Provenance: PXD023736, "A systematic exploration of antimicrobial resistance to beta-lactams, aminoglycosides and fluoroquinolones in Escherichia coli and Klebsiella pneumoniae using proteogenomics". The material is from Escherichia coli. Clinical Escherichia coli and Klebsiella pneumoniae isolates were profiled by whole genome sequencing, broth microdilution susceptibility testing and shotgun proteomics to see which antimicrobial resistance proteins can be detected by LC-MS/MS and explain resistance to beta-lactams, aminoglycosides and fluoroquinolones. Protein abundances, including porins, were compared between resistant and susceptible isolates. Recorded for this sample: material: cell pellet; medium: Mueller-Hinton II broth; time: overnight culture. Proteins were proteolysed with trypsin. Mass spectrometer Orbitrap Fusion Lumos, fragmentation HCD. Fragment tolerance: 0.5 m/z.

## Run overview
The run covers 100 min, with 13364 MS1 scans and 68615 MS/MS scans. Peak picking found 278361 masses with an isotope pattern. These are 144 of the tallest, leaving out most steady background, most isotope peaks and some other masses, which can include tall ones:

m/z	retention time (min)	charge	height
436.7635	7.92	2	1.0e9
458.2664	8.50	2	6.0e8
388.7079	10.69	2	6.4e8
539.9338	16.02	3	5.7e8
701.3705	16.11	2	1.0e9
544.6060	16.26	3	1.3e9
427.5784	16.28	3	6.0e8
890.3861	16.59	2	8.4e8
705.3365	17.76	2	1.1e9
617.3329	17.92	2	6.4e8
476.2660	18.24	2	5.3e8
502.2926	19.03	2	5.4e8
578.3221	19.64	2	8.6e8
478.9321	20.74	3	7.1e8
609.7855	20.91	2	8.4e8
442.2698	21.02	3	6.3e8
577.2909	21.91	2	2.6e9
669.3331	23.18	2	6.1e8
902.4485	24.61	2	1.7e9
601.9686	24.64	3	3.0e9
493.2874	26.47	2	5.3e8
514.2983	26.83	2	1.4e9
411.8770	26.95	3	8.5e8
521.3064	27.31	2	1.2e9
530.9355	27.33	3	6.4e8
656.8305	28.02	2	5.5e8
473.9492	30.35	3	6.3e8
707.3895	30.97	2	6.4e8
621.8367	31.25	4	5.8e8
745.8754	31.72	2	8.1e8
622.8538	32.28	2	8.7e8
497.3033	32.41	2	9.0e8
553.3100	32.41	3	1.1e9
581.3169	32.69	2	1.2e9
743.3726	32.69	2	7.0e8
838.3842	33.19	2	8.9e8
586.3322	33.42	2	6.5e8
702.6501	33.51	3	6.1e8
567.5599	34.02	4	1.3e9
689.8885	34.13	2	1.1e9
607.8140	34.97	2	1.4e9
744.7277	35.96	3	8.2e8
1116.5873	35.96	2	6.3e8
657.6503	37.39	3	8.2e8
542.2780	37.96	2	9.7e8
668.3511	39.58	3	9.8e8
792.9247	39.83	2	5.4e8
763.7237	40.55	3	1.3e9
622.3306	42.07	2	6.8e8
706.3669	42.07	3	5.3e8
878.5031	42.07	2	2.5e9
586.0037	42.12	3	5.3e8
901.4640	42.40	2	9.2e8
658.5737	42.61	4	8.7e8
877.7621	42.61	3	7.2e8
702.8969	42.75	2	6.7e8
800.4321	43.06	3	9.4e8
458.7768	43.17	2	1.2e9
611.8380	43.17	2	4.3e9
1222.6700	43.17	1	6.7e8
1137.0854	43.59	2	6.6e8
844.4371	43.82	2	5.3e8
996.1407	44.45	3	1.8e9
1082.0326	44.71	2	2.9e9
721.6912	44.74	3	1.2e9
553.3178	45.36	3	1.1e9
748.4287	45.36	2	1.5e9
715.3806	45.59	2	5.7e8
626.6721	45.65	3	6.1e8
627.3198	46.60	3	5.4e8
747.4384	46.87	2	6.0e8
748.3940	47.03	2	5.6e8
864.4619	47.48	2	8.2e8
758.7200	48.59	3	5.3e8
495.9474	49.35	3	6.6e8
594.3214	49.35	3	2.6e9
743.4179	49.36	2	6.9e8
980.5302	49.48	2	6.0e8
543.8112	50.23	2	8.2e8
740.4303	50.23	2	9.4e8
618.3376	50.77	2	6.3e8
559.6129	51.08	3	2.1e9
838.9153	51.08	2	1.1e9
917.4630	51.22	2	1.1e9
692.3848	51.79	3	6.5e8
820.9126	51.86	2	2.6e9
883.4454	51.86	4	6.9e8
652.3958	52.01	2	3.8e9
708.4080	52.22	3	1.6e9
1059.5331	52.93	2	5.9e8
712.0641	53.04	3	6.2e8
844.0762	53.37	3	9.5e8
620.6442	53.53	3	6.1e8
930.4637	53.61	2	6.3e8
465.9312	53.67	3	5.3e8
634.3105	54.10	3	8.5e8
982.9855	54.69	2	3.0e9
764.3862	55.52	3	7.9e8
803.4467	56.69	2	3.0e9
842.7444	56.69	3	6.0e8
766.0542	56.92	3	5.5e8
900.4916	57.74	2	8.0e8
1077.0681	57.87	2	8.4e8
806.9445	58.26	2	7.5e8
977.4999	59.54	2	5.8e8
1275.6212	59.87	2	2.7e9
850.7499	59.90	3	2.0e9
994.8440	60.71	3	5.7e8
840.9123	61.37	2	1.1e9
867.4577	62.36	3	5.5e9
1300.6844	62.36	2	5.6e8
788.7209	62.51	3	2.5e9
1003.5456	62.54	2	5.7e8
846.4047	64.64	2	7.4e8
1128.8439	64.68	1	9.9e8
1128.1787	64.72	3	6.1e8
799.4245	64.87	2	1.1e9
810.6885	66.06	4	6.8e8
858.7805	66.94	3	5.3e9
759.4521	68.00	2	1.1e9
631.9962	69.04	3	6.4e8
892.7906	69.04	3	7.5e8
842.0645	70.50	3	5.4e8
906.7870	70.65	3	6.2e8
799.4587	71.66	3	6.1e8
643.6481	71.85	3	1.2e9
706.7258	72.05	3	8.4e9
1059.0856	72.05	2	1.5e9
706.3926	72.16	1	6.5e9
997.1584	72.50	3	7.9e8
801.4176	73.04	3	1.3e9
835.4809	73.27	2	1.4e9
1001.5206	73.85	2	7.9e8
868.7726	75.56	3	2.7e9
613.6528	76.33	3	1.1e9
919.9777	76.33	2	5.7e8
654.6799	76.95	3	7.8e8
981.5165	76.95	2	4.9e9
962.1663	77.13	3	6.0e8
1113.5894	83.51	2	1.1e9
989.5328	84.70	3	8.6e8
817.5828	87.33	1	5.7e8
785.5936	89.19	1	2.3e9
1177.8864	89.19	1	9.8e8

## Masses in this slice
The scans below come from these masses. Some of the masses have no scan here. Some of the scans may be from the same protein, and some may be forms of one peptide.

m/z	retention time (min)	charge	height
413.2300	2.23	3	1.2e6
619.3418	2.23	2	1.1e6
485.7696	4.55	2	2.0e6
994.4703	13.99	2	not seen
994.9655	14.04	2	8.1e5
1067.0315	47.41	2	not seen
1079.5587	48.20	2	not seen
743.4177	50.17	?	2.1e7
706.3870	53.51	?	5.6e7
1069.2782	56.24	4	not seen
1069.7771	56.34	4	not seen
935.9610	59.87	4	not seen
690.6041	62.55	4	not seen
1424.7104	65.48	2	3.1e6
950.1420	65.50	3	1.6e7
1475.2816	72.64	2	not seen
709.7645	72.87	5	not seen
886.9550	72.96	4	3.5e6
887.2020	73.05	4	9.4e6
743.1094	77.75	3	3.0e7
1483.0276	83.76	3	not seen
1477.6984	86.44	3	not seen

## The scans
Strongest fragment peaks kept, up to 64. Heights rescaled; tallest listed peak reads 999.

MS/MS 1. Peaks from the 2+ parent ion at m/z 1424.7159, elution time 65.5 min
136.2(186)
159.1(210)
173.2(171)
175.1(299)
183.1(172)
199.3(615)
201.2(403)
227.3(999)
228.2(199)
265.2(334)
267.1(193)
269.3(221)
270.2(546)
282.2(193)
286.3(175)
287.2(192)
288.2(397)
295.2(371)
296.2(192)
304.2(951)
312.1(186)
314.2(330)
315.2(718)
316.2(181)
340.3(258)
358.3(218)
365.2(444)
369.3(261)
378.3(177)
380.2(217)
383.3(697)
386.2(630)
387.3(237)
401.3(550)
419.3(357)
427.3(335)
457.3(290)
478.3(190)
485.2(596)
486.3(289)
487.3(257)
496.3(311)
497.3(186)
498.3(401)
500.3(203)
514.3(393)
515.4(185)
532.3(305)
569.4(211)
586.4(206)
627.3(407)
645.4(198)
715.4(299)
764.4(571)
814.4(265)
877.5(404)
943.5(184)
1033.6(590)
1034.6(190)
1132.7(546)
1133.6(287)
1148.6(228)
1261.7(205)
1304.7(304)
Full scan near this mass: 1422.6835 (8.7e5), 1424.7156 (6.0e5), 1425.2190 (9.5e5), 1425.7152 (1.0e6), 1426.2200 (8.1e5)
Assignment: ILLSSMPGC[Carbamidomethyl]AVTEVEIDGVLHEYSTK (very likely, 90%)
Protein: DNA-directed RNA polymerase subunit alpha (rpoA, P0A7Z6)
Fragment assignments:
m/z 136.2: immonium Y
m/z 199.3: a2
m/z 227.3: b2
m/z 312.1: a3
m/z 340.3: b3
m/z 427.3: b4
m/z 496.3: b5-H2O
m/z 498.3: y4
m/z 514.3: b5
m/z 627.3: y5
m/z 645.4: b6
m/z 764.4: y6
m/z 877.5: y7
m/z 1033.6: y9
m/z 1034.6: y9 M+1
m/z 1148.6: y10
m/z 1261.7: y11

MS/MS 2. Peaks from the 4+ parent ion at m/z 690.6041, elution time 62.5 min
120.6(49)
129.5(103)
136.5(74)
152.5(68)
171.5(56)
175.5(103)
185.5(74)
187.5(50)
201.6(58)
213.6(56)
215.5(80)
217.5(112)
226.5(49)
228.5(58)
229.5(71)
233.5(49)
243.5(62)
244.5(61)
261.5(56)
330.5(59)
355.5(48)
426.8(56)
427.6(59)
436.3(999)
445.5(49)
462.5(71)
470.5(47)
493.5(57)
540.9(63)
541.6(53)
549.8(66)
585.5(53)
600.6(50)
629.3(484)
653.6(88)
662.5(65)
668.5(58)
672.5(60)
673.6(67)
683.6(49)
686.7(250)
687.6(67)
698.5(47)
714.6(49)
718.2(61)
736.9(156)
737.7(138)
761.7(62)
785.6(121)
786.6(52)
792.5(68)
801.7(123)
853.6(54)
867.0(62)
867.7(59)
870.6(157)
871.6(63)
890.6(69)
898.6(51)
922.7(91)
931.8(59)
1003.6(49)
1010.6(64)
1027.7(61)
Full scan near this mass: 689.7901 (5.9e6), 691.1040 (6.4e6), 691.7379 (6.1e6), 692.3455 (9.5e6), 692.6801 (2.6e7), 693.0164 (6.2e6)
Assignment: TDLDKLVIEMETN[Deamidated]GTIDPEEAIRR (toss-up, 50%)
Protein: DNA-directed RNA polymerase subunit alpha (rpoA, P0A7Z6), if the peptide is right
Fragment assignments:
m/z 175.5: y1
m/z 217.5: b2
m/z 330.5: b3
m/z 445.5: b4
m/z 736.9: y13++
m/z 785.6: b7
m/z 786.6: b7 M+1
m/z 801.7: y14++
m/z 870.6: y7
m/z 871.6: y7 M+1
m/z 898.6: b8
m/z 922.7: y16-H2O++
m/z 931.8: y16++
m/z 1027.7: b9

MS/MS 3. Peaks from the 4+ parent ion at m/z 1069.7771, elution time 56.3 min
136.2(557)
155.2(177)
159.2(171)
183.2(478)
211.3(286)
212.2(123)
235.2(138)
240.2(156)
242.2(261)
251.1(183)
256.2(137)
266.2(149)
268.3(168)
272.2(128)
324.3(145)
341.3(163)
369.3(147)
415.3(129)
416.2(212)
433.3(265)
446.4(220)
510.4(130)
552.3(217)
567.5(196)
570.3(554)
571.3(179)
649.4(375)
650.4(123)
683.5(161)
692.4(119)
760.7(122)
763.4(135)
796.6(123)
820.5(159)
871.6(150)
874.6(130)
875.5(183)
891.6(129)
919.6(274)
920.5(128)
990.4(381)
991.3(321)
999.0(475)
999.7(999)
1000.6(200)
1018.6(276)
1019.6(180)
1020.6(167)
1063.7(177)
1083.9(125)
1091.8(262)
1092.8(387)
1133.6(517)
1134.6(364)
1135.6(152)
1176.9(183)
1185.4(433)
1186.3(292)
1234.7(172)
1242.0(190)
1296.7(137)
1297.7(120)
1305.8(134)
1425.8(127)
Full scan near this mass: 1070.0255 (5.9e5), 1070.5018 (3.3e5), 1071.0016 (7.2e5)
Assignment: YVDRN[Deamidated]GNVVDYQTGPIIWGEPGTNGQHAFYQLIHQGTK at M+2 (likely, 80%) or YVDRNGN[Deamidated]VVDYQTGPIIWGEPGTNGQHAFYQLIHQGTK at M+2 (long shot, 5%)
Protein: Glucose-6-phosphate isomerase (pgi, P0A6T2)
Fragment assignments, taking the likeliest candidate:
m/z 136.2: immonium Y
m/z 159.2: immonium W
m/z 235.2: a2
m/z 415.3: y4-H2O
m/z 416.2: y4-NH3
m/z 433.3: y4
m/z 567.5: b10++
m/z 570.3: y5
m/z 571.3: y5 M+1
m/z 649.4: b5
m/z 650.4: b5 M+1
m/z 683.5: y6
m/z 763.4: b13++
m/z 796.6: y7
m/z 820.5: b7
m/z 871.6: y15++
m/z 919.6: b8
m/z 920.5: b8 M+1
m/z 999.0: y18++
m/z 1018.6: b9
m/z 1019.6: b9 M+1
m/z 1063.7: y19++
m/z 1133.6: b10
m/z 1134.6: b10 M+1
m/z 1185.4: y21++
m/z 1234.7: y10
m/z 1296.7: b11
m/z 1297.7: b11 M+1
m/z 1305.8: y11
m/z 1425.8: y26++ or y12-NH3

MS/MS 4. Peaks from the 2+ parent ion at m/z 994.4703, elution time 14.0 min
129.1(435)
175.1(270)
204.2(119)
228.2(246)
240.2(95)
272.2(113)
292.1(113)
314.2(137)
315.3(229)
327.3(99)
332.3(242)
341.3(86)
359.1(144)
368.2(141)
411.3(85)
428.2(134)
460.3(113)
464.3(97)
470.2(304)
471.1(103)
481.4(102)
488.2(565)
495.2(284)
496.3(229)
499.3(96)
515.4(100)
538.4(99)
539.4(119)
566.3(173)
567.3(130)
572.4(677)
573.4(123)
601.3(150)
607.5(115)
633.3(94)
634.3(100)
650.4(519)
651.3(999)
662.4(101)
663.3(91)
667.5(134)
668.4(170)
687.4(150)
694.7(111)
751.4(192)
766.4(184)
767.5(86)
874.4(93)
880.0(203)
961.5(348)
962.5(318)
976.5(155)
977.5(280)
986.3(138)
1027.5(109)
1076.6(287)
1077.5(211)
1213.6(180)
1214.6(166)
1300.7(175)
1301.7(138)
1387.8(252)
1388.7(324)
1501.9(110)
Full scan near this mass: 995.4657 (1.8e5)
Assignment: DDKEISSHDSSTNGLINR (near certain, 99%)
Protein: Glucose-6-phosphate isomerase (pgi, P0A6T2)
Fragment assignments:
m/z 175.1: y1
m/z 272.2: y2-NH3
m/z 341.3: b3-H2O
m/z 359.1: b3
m/z 460.3: a4
m/z 470.2: b4-H2O
m/z 481.4: y9++
m/z 488.2: b4
m/z 515.4: y4
m/z 572.4: y5
m/z 573.4: y5 M+1
m/z 601.3: b5
m/z 607.5: y11++
m/z 668.4: y6-H2O
m/z 874.4: y8
m/z 961.5: y9
m/z 1027.5: b9
m/z 1076.6: y10
m/z 1077.5: y10 M+1
m/z 1213.6: y11
m/z 1214.6: y11 M+1
m/z 1300.7: y12
m/z 1301.7: y12 M+1
m/z 1387.8: y13

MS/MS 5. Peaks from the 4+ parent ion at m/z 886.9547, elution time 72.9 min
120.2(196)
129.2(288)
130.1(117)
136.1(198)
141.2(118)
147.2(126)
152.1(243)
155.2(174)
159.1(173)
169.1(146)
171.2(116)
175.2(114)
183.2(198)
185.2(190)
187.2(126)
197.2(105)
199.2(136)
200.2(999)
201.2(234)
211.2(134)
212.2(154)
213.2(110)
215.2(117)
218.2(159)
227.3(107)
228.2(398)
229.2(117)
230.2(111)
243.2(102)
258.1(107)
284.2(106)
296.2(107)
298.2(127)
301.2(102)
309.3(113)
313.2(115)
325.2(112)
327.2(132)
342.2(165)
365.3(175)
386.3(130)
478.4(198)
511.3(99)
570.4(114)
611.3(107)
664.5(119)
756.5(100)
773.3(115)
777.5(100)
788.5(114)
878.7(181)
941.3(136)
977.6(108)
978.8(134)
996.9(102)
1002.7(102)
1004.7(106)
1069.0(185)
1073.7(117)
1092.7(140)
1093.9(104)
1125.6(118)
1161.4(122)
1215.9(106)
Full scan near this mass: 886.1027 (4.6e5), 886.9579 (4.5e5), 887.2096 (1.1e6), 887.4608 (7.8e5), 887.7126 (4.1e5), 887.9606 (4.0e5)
Assignment: NINPTQTAAWQALQKHFDEMKDVTIADLFAK (near certain, 99%)
Protein: Glucose-6-phosphate isomerase (pgi, P0A6T2)
Fragment assignments:
m/z 120.2: immonium F
m/z 129.2: y1-H2O
m/z 147.2: y1
m/z 159.1: immonium W
m/z 183.2: y3++
m/z 200.2: a2 or y2-H2O
m/z 218.2: y2
m/z 228.2: b2
m/z 325.2: b3-NH3
m/z 342.2: b3
m/z 365.3: y3
m/z 478.4: y4
m/z 664.5: y6
m/z 777.5: y7
m/z 977.6: y9
m/z 1004.7: y17++
m/z 1092.7: y10
m/z 1093.9: y10 M+1

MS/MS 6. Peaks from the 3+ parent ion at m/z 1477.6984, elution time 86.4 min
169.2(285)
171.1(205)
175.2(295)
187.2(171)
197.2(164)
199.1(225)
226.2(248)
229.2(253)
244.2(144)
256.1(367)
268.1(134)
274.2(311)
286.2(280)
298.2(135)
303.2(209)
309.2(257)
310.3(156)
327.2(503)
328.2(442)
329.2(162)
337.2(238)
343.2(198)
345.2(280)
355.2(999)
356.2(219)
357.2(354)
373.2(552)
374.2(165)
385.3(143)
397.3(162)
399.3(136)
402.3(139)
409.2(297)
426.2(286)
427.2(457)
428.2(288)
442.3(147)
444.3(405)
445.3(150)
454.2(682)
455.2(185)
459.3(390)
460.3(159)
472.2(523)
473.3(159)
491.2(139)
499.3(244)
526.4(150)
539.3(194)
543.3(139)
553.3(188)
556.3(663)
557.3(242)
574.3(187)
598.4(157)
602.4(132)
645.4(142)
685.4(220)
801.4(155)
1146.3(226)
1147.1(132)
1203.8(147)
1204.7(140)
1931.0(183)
Assignment: EGSVVVPVC[Carbamidomethyl]AAVEADIAELDDEERDEFMQELGLEEPGLNR at M+1 (very likely, 85%) or EGSVVVPVC[Carbamidomethyl]AAVEADIAELDDEERDEFMQ[Deamidated]ELGLEEPGLNR (long shot, 5%)
Protein: Ribosome-binding ATPase YchF (ychF, P0ABU3)
Fragment assignments, taking the likeliest candidate:
m/z 169.2: b2-H2O
m/z 175.2: y1
m/z 187.2: b2 or b4++
m/z 256.1: b3-H2O
m/z 274.2: b3
m/z 286.2: b6++
m/z 343.2: y6++
m/z 345.2: a4
m/z 355.2: b4-H2O
m/z 356.2: b4-H2O M+1
m/z 373.2: b4
m/z 374.2: b4 M+1
m/z 385.3: y3-NH3
m/z 402.3: y3
m/z 442.3: y4-NH3
m/z 444.3: a5
m/z 454.2: b5-H2O
m/z 455.2: b5-H2O M+1
m/z 459.3: y4
m/z 460.3: y4 M+1
m/z 472.2: b5
m/z 473.3: b5 M+1
m/z 539.3: y5-NH3
m/z 543.3: a6
m/z 553.3: b6-H2O
m/z 556.3: y5
m/z 557.3: y5 M+1
m/z 685.4: y6
m/z 1146.3: y19++
m/z 1203.8: y20++

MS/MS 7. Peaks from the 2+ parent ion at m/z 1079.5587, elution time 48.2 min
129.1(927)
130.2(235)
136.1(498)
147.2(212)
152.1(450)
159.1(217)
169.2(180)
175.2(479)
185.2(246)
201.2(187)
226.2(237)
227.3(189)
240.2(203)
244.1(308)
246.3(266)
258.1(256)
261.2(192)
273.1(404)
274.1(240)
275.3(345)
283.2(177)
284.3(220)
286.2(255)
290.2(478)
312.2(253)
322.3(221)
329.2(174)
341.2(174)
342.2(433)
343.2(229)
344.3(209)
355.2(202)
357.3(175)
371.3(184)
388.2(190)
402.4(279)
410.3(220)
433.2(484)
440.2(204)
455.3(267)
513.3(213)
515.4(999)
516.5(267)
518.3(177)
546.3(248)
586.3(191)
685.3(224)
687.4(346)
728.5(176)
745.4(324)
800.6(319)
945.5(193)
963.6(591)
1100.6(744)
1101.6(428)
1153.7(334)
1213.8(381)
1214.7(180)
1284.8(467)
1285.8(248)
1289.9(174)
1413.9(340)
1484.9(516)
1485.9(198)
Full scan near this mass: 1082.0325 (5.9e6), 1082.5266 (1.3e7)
Assignment: SANC[Carbamidomethyl]LKAEAIHYIGDLVQR (near certain, 99%)
Protein: DNA-directed RNA polymerase subunit alpha (rpoA, P0A7Z6)
Fragment assignments:
m/z 136.1: immonium Y
m/z 159.1: b2
m/z 175.2: y1
m/z 273.1: b3
m/z 286.2: y2-NH3
m/z 402.4: y3
m/z 433.2: b4
m/z 515.4: y4
m/z 516.5: y4 M+1
m/z 518.3: a5
m/z 546.3: b5
m/z 687.4: y6
m/z 728.5: b7-NH3
m/z 745.4: b7
m/z 800.6: y7
m/z 945.5: b9
m/z 963.6: y8
m/z 1100.6: y9
m/z 1101.6: y9 M+1
m/z 1213.8: y10
m/z 1214.7: y10 M+1
m/z 1284.8: y11
m/z 1285.8: y11 M+1
m/z 1413.9: y12
m/z 1484.9: y13
m/z 1485.9: y13 M+1

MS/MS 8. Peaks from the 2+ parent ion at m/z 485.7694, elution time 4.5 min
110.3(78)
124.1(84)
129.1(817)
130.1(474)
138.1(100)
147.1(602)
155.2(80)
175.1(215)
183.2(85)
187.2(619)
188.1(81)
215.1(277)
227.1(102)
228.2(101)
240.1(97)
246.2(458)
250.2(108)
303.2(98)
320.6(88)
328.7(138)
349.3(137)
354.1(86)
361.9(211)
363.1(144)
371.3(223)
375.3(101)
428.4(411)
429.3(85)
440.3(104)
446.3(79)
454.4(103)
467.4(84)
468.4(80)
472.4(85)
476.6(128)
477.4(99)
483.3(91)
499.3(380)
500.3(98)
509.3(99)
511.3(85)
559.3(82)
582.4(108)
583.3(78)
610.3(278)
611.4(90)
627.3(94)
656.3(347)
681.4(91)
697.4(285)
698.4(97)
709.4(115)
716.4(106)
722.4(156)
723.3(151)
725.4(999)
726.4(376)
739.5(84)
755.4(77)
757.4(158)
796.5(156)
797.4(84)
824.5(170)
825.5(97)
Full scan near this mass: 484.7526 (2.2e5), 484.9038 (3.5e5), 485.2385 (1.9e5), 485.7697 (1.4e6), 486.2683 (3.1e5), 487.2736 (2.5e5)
Assignment: DVRQPEVK (near certain, 99%)
Protein: DNA-directed RNA polymerase subunit alpha (rpoA, P0A7Z6)
Fragment assignments:
m/z 129.1: y1-H2O
m/z 147.1: y1
m/z 187.2: a2
m/z 215.1: b2
m/z 246.2: y2
m/z 354.1: b3-NH3
m/z 371.3: b3
m/z 375.3: y3
m/z 428.4: y7++
m/z 472.4: y4
m/z 499.3: b4
m/z 500.3: b4 M+1
m/z 582.4: y5-H2O
m/z 725.4: b6
m/z 726.4: b6 M+1
m/z 739.5: y6-NH3
m/z 824.5: b7
m/z 825.5: b7 M+1

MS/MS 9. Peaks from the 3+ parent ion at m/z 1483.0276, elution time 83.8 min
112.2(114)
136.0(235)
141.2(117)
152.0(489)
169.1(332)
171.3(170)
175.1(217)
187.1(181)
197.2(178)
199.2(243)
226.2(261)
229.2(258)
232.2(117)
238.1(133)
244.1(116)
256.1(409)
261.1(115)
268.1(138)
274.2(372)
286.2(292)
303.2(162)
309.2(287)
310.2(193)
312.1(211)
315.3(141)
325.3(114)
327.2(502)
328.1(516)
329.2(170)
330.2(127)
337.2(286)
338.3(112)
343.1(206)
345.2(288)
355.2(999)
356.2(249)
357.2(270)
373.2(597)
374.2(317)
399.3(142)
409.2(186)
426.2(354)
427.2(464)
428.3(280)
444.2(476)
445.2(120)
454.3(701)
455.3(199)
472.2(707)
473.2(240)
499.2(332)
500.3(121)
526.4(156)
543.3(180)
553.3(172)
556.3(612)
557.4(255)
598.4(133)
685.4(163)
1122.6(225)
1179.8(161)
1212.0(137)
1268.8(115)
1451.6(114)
Assignment: EGSVVVPVC[Carbamidomethyl]AAVEADIAELDDEERDEFM[Oxidation]QELGLEEPGLNR at M+1 (toss-up, 55%)
Protein: Ribosome-binding ATPase YchF (ychF, P0ABU3), if the peptide is right
Fragment assignments:
m/z 169.1: b2-H2O
m/z 175.1: y1
m/z 187.1: b2
m/z 256.1: b3-H2O
m/z 274.2: b3
m/z 343.1: y6++
m/z 345.2: a4
m/z 355.2: b4-H2O
m/z 356.2: b4-H2O M+1
m/z 373.2: b4
m/z 454.3: b5-H2O
m/z 455.3: b5-H2O M+1
m/z 472.2: b5
m/z 473.2: b5 M+1
m/z 543.3: a6
m/z 553.3: b6-H2O
m/z 556.3: y5
m/z 557.4: y5 M+1
m/z 685.4: y6
m/z 1212.0: y20++
m/z 1268.8: b24-H2O++ or y21++

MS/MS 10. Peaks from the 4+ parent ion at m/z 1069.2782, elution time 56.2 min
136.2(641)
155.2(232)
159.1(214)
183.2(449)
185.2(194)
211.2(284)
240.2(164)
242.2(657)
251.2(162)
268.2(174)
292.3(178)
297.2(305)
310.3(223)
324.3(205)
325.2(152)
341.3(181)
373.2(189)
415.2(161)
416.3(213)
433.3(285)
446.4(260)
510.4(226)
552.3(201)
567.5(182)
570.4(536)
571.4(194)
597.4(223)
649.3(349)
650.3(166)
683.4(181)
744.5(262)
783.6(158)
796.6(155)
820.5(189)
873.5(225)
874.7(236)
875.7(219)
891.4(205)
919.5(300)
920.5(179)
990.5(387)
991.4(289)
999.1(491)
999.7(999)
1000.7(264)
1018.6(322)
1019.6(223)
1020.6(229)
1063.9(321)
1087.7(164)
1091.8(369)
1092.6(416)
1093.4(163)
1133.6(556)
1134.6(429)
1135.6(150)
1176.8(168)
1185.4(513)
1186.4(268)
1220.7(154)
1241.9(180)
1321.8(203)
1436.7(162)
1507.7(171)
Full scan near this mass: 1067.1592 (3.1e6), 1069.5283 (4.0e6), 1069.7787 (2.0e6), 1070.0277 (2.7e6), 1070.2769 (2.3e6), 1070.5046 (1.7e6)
Assignment: YVDRN[Deamidated]GNVVDYQTGPIIWGEPGTNGQHAFYQLIHQGTK (long shot, 35%)
Protein: Glucose-6-phosphate isomerase (pgi, P0A6T2), if the peptide is right
Fragment assignments:
m/z 136.2: immonium Y
m/z 159.1: immonium W
m/z 415.2: y4-H2O
m/z 416.3: y4-NH3
m/z 433.3: y4
m/z 552.3: y5-H2O
m/z 567.5: b10++
m/z 570.4: y5
m/z 571.4: y5 M+1
m/z 649.3: b5
m/z 650.3: b5 M+1
m/z 683.4: y6
m/z 796.6: y7
m/z 820.5: b7
m/z 919.5: b8
m/z 920.5: b8 M+1
m/z 999.1: y18++
m/z 1018.6: b9
m/z 1019.6: b9 M+1
m/z 1063.9: y19++
m/z 1087.7: y9
m/z 1133.6: b10
m/z 1134.6: b10 M+1
m/z 1185.4: y21++
m/z 1507.7: b13-H2O

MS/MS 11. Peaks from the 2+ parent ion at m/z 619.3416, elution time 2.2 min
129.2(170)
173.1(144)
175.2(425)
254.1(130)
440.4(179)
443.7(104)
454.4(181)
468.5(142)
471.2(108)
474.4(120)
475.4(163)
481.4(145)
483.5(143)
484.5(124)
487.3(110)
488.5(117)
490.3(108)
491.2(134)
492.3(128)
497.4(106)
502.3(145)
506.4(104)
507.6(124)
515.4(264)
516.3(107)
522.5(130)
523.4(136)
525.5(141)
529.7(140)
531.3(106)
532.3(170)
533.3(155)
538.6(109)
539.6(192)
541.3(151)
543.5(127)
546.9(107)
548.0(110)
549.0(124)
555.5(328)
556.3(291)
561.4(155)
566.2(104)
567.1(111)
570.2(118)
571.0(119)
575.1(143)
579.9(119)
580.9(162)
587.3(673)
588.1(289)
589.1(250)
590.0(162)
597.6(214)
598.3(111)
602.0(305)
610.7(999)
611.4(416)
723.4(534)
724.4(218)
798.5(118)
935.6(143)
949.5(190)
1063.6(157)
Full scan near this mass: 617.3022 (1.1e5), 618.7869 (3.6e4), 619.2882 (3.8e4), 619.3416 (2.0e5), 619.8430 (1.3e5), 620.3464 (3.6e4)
Assignment: ATVSRPVSHQR (near certain, 99%)
Protein: DNA helicase II (uvrD, P03018)
Fragment assignments:
m/z 173.1: b2
m/z 175.2: y1
m/z 440.4: y3 or y7++
m/z 497.4: b5-H2O
m/z 515.4: b5
m/z 516.3: b5 M+1
m/z 610.7: precursor-H2O++
m/z 723.4: y6
m/z 724.4: y6 M+1
m/z 798.5: b8
m/z 935.6: b9
m/z 1063.6: b10

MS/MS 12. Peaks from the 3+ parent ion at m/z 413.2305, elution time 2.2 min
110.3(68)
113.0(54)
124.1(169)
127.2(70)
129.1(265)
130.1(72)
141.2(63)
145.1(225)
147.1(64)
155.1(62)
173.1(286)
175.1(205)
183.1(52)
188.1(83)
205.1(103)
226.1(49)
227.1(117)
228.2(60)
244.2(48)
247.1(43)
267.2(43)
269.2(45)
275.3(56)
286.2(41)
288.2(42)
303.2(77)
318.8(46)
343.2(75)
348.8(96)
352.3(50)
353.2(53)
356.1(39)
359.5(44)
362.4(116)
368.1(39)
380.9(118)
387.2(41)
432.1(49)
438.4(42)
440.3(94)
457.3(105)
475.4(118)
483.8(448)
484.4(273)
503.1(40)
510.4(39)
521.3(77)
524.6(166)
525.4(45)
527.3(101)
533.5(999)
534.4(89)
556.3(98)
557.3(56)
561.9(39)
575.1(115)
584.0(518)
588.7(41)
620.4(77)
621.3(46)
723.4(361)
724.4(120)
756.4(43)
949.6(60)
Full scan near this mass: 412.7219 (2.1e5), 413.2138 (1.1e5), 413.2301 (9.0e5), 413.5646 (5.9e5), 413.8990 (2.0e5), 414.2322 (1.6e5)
The same neutral mass as scan 11, at another charge and at about the same time. Shared peaks include scan 11's b2, y1 and y6.
Assignment: ATVSRPVSHQR (near certain, 99%)
Protein: DNA helicase II (uvrD, P03018)
Fragment assignments:
m/z 145.1: a2
m/z 155.1: b2-H2O
m/z 173.1: b2
m/z 175.1: y1
m/z 244.2: a3
m/z 286.2: y2-NH3
m/z 303.2: y2
m/z 362.4: y6++
m/z 440.3: y3
m/z 483.8: y8++
m/z 527.3: y4
m/z 533.5: y9++
m/z 584.0: y10++
m/z 723.4: y6
m/z 724.4: y6 M+1

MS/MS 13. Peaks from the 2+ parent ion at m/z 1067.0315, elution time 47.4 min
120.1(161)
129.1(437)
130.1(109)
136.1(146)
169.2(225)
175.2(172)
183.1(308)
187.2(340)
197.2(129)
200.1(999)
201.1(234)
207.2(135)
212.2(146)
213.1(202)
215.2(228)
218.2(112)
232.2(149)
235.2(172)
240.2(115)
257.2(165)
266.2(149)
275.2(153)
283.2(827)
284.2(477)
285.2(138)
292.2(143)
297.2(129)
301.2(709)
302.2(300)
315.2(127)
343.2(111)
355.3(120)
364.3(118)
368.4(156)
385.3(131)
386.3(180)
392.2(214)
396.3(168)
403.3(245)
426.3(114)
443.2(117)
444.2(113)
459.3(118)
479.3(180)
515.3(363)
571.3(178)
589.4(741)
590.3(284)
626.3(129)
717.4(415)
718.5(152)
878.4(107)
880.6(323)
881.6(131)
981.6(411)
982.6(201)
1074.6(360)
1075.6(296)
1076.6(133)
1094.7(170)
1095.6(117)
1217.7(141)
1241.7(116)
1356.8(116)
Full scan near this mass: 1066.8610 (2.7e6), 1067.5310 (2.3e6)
Assignment: AQTISFEDFITYKGEQGAK (near certain, 99%)
Protein: Ribosome-binding ATPase YchF (ychF, P0ABU3)
Fragment assignments:
m/z 120.1: immonium F
m/z 129.1: y1-H2O
m/z 136.1: immonium Y
m/z 183.1: b2-NH3
m/z 200.1: b2
m/z 218.2: y2
m/z 257.2: y3-H2O
m/z 275.2: y3
m/z 283.2: b3-H2O
m/z 301.2: b3
m/z 385.3: y4-H2O
m/z 386.3: a4 or y4-NH3
m/z 396.3: b4-H2O
m/z 403.3: y4
m/z 515.3: y5-NH3
m/z 571.3: y6-H2O
m/z 589.4: y6
m/z 590.3: y6 M+1
m/z 717.4: y7
m/z 718.5: y7 M+1
m/z 880.6: y8
m/z 881.6: y8 M+1
m/z 981.6: y9
m/z 982.6: y9 M+1
m/z 1094.7: y10
m/z 1095.6: y10 M+1
m/z 1241.7: y11
m/z 1356.8: y12

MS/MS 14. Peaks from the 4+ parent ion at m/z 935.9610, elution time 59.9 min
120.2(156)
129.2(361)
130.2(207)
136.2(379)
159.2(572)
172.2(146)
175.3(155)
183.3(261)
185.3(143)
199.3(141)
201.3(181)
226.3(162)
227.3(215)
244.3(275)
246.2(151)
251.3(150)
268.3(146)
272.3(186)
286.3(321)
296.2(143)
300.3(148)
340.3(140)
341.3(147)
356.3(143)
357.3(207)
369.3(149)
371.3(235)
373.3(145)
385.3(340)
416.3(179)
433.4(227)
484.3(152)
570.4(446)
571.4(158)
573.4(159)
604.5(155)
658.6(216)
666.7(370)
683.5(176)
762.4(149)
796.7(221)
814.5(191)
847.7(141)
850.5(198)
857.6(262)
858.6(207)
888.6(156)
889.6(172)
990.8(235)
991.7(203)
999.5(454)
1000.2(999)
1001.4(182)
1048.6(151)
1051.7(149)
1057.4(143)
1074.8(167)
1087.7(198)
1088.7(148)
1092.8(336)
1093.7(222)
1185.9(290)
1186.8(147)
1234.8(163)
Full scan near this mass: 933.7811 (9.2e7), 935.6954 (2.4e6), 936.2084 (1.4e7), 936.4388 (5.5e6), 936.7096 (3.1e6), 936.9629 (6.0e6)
Assignment: NGNVVDYQTGPIIWGEPGTN[Deamidated]GQHAFYQLIHQGTK (very likely, 95%)
Protein: Glucose-6-phosphate isomerase (pgi, P0A6T2)
Fragment assignments:
m/z 120.2: immonium F
m/z 129.2: y1-H2O
m/z 136.2: immonium Y
m/z 159.2: immonium W
m/z 172.2: b2
m/z 268.3: b3-H2O
m/z 286.3: b3
m/z 357.3: a4
m/z 385.3: b4
m/z 416.3: y4-NH3
m/z 433.4: y4
m/z 484.3: b5
m/z 570.4: y5
m/z 571.4: y5 M+1
m/z 666.7: y18+++
m/z 683.5: y6
m/z 762.4: b7
m/z 796.7: y7
m/z 814.5: y14++
m/z 999.5: y18++
m/z 1000.2: b19++
m/z 1048.6: b10
m/z 1087.7: y9
m/z 1088.7: y9 M+1
m/z 1092.8: y20++
m/z 1185.9: y21++
m/z 1234.8: y10

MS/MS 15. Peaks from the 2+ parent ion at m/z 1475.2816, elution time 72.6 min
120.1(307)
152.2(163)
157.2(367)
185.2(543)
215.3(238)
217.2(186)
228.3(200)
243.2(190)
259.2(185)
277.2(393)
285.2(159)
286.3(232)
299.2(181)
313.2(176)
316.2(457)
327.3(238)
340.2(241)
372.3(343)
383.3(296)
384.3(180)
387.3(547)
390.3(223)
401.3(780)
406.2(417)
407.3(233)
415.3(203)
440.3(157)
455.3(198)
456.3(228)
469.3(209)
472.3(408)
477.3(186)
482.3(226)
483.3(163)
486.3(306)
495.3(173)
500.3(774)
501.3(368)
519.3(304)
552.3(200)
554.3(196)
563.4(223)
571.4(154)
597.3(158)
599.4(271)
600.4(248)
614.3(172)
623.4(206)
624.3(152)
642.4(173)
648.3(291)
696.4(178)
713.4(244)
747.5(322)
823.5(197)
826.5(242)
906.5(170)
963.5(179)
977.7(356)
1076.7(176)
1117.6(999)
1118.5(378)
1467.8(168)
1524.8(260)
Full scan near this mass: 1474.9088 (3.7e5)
Assignment: AITDVVNIGIGGSDLGPYMVTEALRPYK (near certain, 99%)
Protein: Glucose-6-phosphate isomerase (pgi, P0A6T2)
Fragment assignments:
m/z 157.2: a2
m/z 185.2: b2
m/z 286.3: b3
m/z 383.3: b4-H2O
m/z 390.3: y3-NH3
m/z 401.3: b4
m/z 407.3: y3
m/z 472.3: a5
m/z 482.3: b5-H2O
m/z 500.3: b5
m/z 563.4: y4
m/z 571.4: a6
m/z 599.4: b6
m/z 696.4: b7-NH3
m/z 713.4: b7
m/z 747.5: y6
m/z 826.5: b8
m/z 977.7: y8 or y18++
m/z 1076.7: y9
m/z 1467.8: y12
m/z 1524.8: y13

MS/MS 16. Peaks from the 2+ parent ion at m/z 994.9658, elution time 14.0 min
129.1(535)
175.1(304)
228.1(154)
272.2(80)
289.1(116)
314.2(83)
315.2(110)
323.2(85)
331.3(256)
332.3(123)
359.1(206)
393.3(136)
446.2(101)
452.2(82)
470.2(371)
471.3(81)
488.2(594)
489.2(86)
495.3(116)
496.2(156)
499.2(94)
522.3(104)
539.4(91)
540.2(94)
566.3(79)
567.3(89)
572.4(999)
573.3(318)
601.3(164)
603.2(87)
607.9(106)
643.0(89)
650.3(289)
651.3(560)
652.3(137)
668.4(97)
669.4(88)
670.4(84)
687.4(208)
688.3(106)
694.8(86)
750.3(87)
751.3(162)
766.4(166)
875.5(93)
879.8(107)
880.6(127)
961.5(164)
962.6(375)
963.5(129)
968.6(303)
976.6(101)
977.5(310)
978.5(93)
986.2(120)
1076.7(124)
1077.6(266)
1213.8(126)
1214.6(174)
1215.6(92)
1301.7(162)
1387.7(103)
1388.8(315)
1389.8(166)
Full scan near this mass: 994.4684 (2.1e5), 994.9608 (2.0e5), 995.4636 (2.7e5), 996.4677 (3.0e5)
Relative to scan 4, this peptide measures about 0.99 Da heavier. The peaks in common include scan 4's b3, b4, b5, y1, y5 and y11++.
Assignment: DDKEISSHDSSTN[Deamidated]GLINR (very likely, 95%)
Protein: Glucose-6-phosphate isomerase (pgi, P0A6T2)
Fragment assignments:
m/z 175.1: y1
m/z 272.2: y2-NH3
m/z 289.1: y2
m/z 331.3: a3
m/z 359.1: b3
m/z 470.2: b4-H2O
m/z 488.2: b4
m/z 489.2: b4 M+1
m/z 539.4: y10++
m/z 572.4: y5
m/z 573.3: y5 M+1
m/z 601.3: b5
m/z 607.9: y11++
m/z 651.3: y12++
m/z 687.4: y6
m/z 694.8: y13++
m/z 751.3: y14++
m/z 875.5: y8
m/z 962.6: y9
m/z 963.5: y9 M+1
m/z 986.2: precursor-H2O++
m/z 1077.6: y10
m/z 1214.6: y11
m/z 1215.6: y11 M+1
m/z 1301.7: y12
m/z 1388.8: y13
m/z 1389.8: y13 M+1

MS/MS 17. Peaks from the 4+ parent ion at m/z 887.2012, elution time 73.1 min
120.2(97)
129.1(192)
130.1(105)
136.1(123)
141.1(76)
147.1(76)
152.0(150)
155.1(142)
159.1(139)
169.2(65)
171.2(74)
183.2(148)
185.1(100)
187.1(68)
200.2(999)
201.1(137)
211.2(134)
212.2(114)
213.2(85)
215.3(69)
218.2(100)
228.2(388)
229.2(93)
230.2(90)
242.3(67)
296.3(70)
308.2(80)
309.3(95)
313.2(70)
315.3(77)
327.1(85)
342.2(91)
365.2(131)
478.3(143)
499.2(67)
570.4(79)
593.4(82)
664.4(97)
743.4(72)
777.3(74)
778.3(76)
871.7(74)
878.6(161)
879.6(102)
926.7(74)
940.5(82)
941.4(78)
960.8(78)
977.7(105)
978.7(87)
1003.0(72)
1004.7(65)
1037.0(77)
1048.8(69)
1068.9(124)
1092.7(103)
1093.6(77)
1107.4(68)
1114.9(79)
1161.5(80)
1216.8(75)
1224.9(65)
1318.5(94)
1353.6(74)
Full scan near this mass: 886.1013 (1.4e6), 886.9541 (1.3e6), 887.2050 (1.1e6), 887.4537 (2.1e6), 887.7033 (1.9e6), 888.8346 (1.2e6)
Relative to scan 5, this peptide measures about 0.99 Da heavier. Recurring here: that scan's y2, y3, y3++, y4, y6, y9, y10 and y17++.
Assignment: NINPTQTAAWQALQ[Deamidated]KHFDEMKDVTIADLFAK (toss-up, 50%) or NINPTQTAAWQ[Deamidated]ALQKHFDEMKDVTIADLFAK (long shot, 20%) or NINPTQTAAWQALQKHFDEMKDVTIADLFAK at M+1 (long shot, 15%)
Protein: Glucose-6-phosphate isomerase (pgi, P0A6T2)
Fragment assignments, taking the likeliest candidate:
m/z 120.2: immonium F
m/z 129.1: y1-H2O
m/z 147.1: y1
m/z 159.1: immonium W
m/z 183.2: y3++
m/z 200.2: a2 or y2-H2O
m/z 218.2: y2
m/z 228.2: b2
m/z 342.2: b3
m/z 365.2: y3
m/z 478.3: y4
m/z 593.4: y5
m/z 664.4: y6
m/z 878.6: y8
m/z 879.6: y8 M+1
m/z 940.5: y16++
m/z 977.7: y9
m/z 1003.0: y26+++
m/z 1004.7: y17++
m/z 1068.9: y18++ or y28+++
m/z 1092.7: y10
m/z 1093.6: y10 M+1
m/z 1161.5: y20++
m/z 1318.5: y22++
m/z 1353.6: y23++

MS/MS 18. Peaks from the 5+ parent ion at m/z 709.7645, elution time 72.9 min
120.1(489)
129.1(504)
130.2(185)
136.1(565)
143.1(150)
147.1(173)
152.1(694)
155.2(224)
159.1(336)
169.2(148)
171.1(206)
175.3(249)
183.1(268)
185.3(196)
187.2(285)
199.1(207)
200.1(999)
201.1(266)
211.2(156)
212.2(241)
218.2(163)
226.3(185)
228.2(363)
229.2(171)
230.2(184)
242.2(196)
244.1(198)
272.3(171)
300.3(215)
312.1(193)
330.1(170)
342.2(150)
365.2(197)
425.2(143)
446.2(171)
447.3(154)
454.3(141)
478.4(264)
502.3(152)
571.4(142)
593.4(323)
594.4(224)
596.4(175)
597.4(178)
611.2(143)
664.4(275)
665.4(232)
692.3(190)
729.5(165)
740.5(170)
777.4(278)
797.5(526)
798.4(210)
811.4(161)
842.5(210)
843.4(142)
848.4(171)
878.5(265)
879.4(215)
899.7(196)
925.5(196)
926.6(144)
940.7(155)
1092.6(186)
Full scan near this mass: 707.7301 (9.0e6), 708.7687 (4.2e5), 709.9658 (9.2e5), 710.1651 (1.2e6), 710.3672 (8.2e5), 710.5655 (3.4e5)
The same neutral mass as scan 5, at another charge and at about the same time. Shared peaks include scan 5's b3, y1, y2, y3, y4, y6, y7 and y10.
Assignment: NINPTQTAAWQALQKHFDEMKDVTIADLFAK (near certain, 99%)
Protein: Glucose-6-phosphate isomerase (pgi, P0A6T2)
Fragment assignments:
m/z 120.1: immonium F
m/z 129.1: y1-H2O
m/z 147.1: y1
m/z 159.1: immonium W
m/z 200.1: a2 or y2-H2O
m/z 218.2: y2
m/z 228.2: b2
m/z 342.2: b3
m/z 365.2: y3
m/z 478.4: y4
m/z 593.4: y5
m/z 664.4: y6
m/z 777.4: y7
m/z 878.5: y8
m/z 940.7: y16++
m/z 1092.6: y10

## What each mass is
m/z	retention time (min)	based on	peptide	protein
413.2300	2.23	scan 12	ATVSRPVSHQR	uvrD
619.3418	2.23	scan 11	ATVSRPVSHQR	uvrD
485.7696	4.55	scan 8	DVRQPEVK	rpoA
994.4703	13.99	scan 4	DDKEISSHDSSTNGLINR	pgi
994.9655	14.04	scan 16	DDKEISSHDSSTN[Deamidated]GLINR	pgi
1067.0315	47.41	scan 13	AQTISFEDFITYKGEQGAK	ychF
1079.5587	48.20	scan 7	SANC[Carbamidomethyl]LKAEAIHYIGDLVQR	rpoA
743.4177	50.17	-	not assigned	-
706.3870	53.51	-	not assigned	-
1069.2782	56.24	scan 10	YVDRN[Deamidated]GNVVDYQTGPIIWGEPGTNGQHAFYQLIHQGTK (only a guess)	pgi, if the peptide is right
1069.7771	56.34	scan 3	YVDRN[Deamidated]GNVVDYQTGPIIWGEPGTNGQHAFYQLIHQGTK at M+2 (uncertain)	pgi
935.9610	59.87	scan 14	NGNVVDYQTGPIIWGEPGTN[Deamidated]GQHAFYQLIHQGTK	pgi
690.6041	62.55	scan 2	TDLDKLVIEMETN[Deamidated]GTIDPEEAIRR (uncertain)	rpoA, if the peptide is right
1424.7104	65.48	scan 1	ILLSSMPGC[Carbamidomethyl]AVTEVEIDGVLHEYSTK	rpoA
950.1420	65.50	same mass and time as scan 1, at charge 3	ILLSSMPGC[Carbamidomethyl]AVTEVEIDGVLHEYSTK	rpoA
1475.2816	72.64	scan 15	AITDVVNIGIGGSDLGPYMVTEALRPYK	pgi
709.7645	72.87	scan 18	NINPTQTAAWQALQKHFDEMKDVTIADLFAK	pgi
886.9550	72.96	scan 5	NINPTQTAAWQALQKHFDEMKDVTIADLFAK	pgi
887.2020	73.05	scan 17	NINPTQTAAWQALQ[Deamidated]KHFDEMKDVTIADLFAK (modification uncertain)	pgi
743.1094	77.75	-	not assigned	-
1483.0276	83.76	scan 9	EGSVVVPVC[Carbamidomethyl]AAVEADIAELDDEERDEFM[Oxidation]QELGLEEPGLNR at M+1 (uncertain)	ychF, if the peptide is right
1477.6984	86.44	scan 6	EGSVVVPVC[Carbamidomethyl]AAVEADIAELDDEERDEFMQELGLEEPGLNR at M+1	ychF

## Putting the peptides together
- Scans 1, 7 and 8: 3 peptides of DNA-directed RNA polymerase subunit alpha (rpoA, P0A7Z6). These scans cover residues 46-71, 236-243 and 266-284 of its 329 residues. Scan 2 may belong here too.
- Scans 3, 4, 5, 14, 15, 16, 17 and 18: 5 peptides of Glucose-6-phosphate isomerase (pgi, P0A6T2). These scans cover residues 3-33, 146-173, 360-397 and 526-543 of its 549 residues. Scan 10 may belong here too.
- Scans 6 and 13: 2 peptides of Ribosome-binding ATPase YchF (ychF, P0ABU3). These scans cover residues 229-268 and 319-337 of its 363 residues. Scan 9 may belong here too.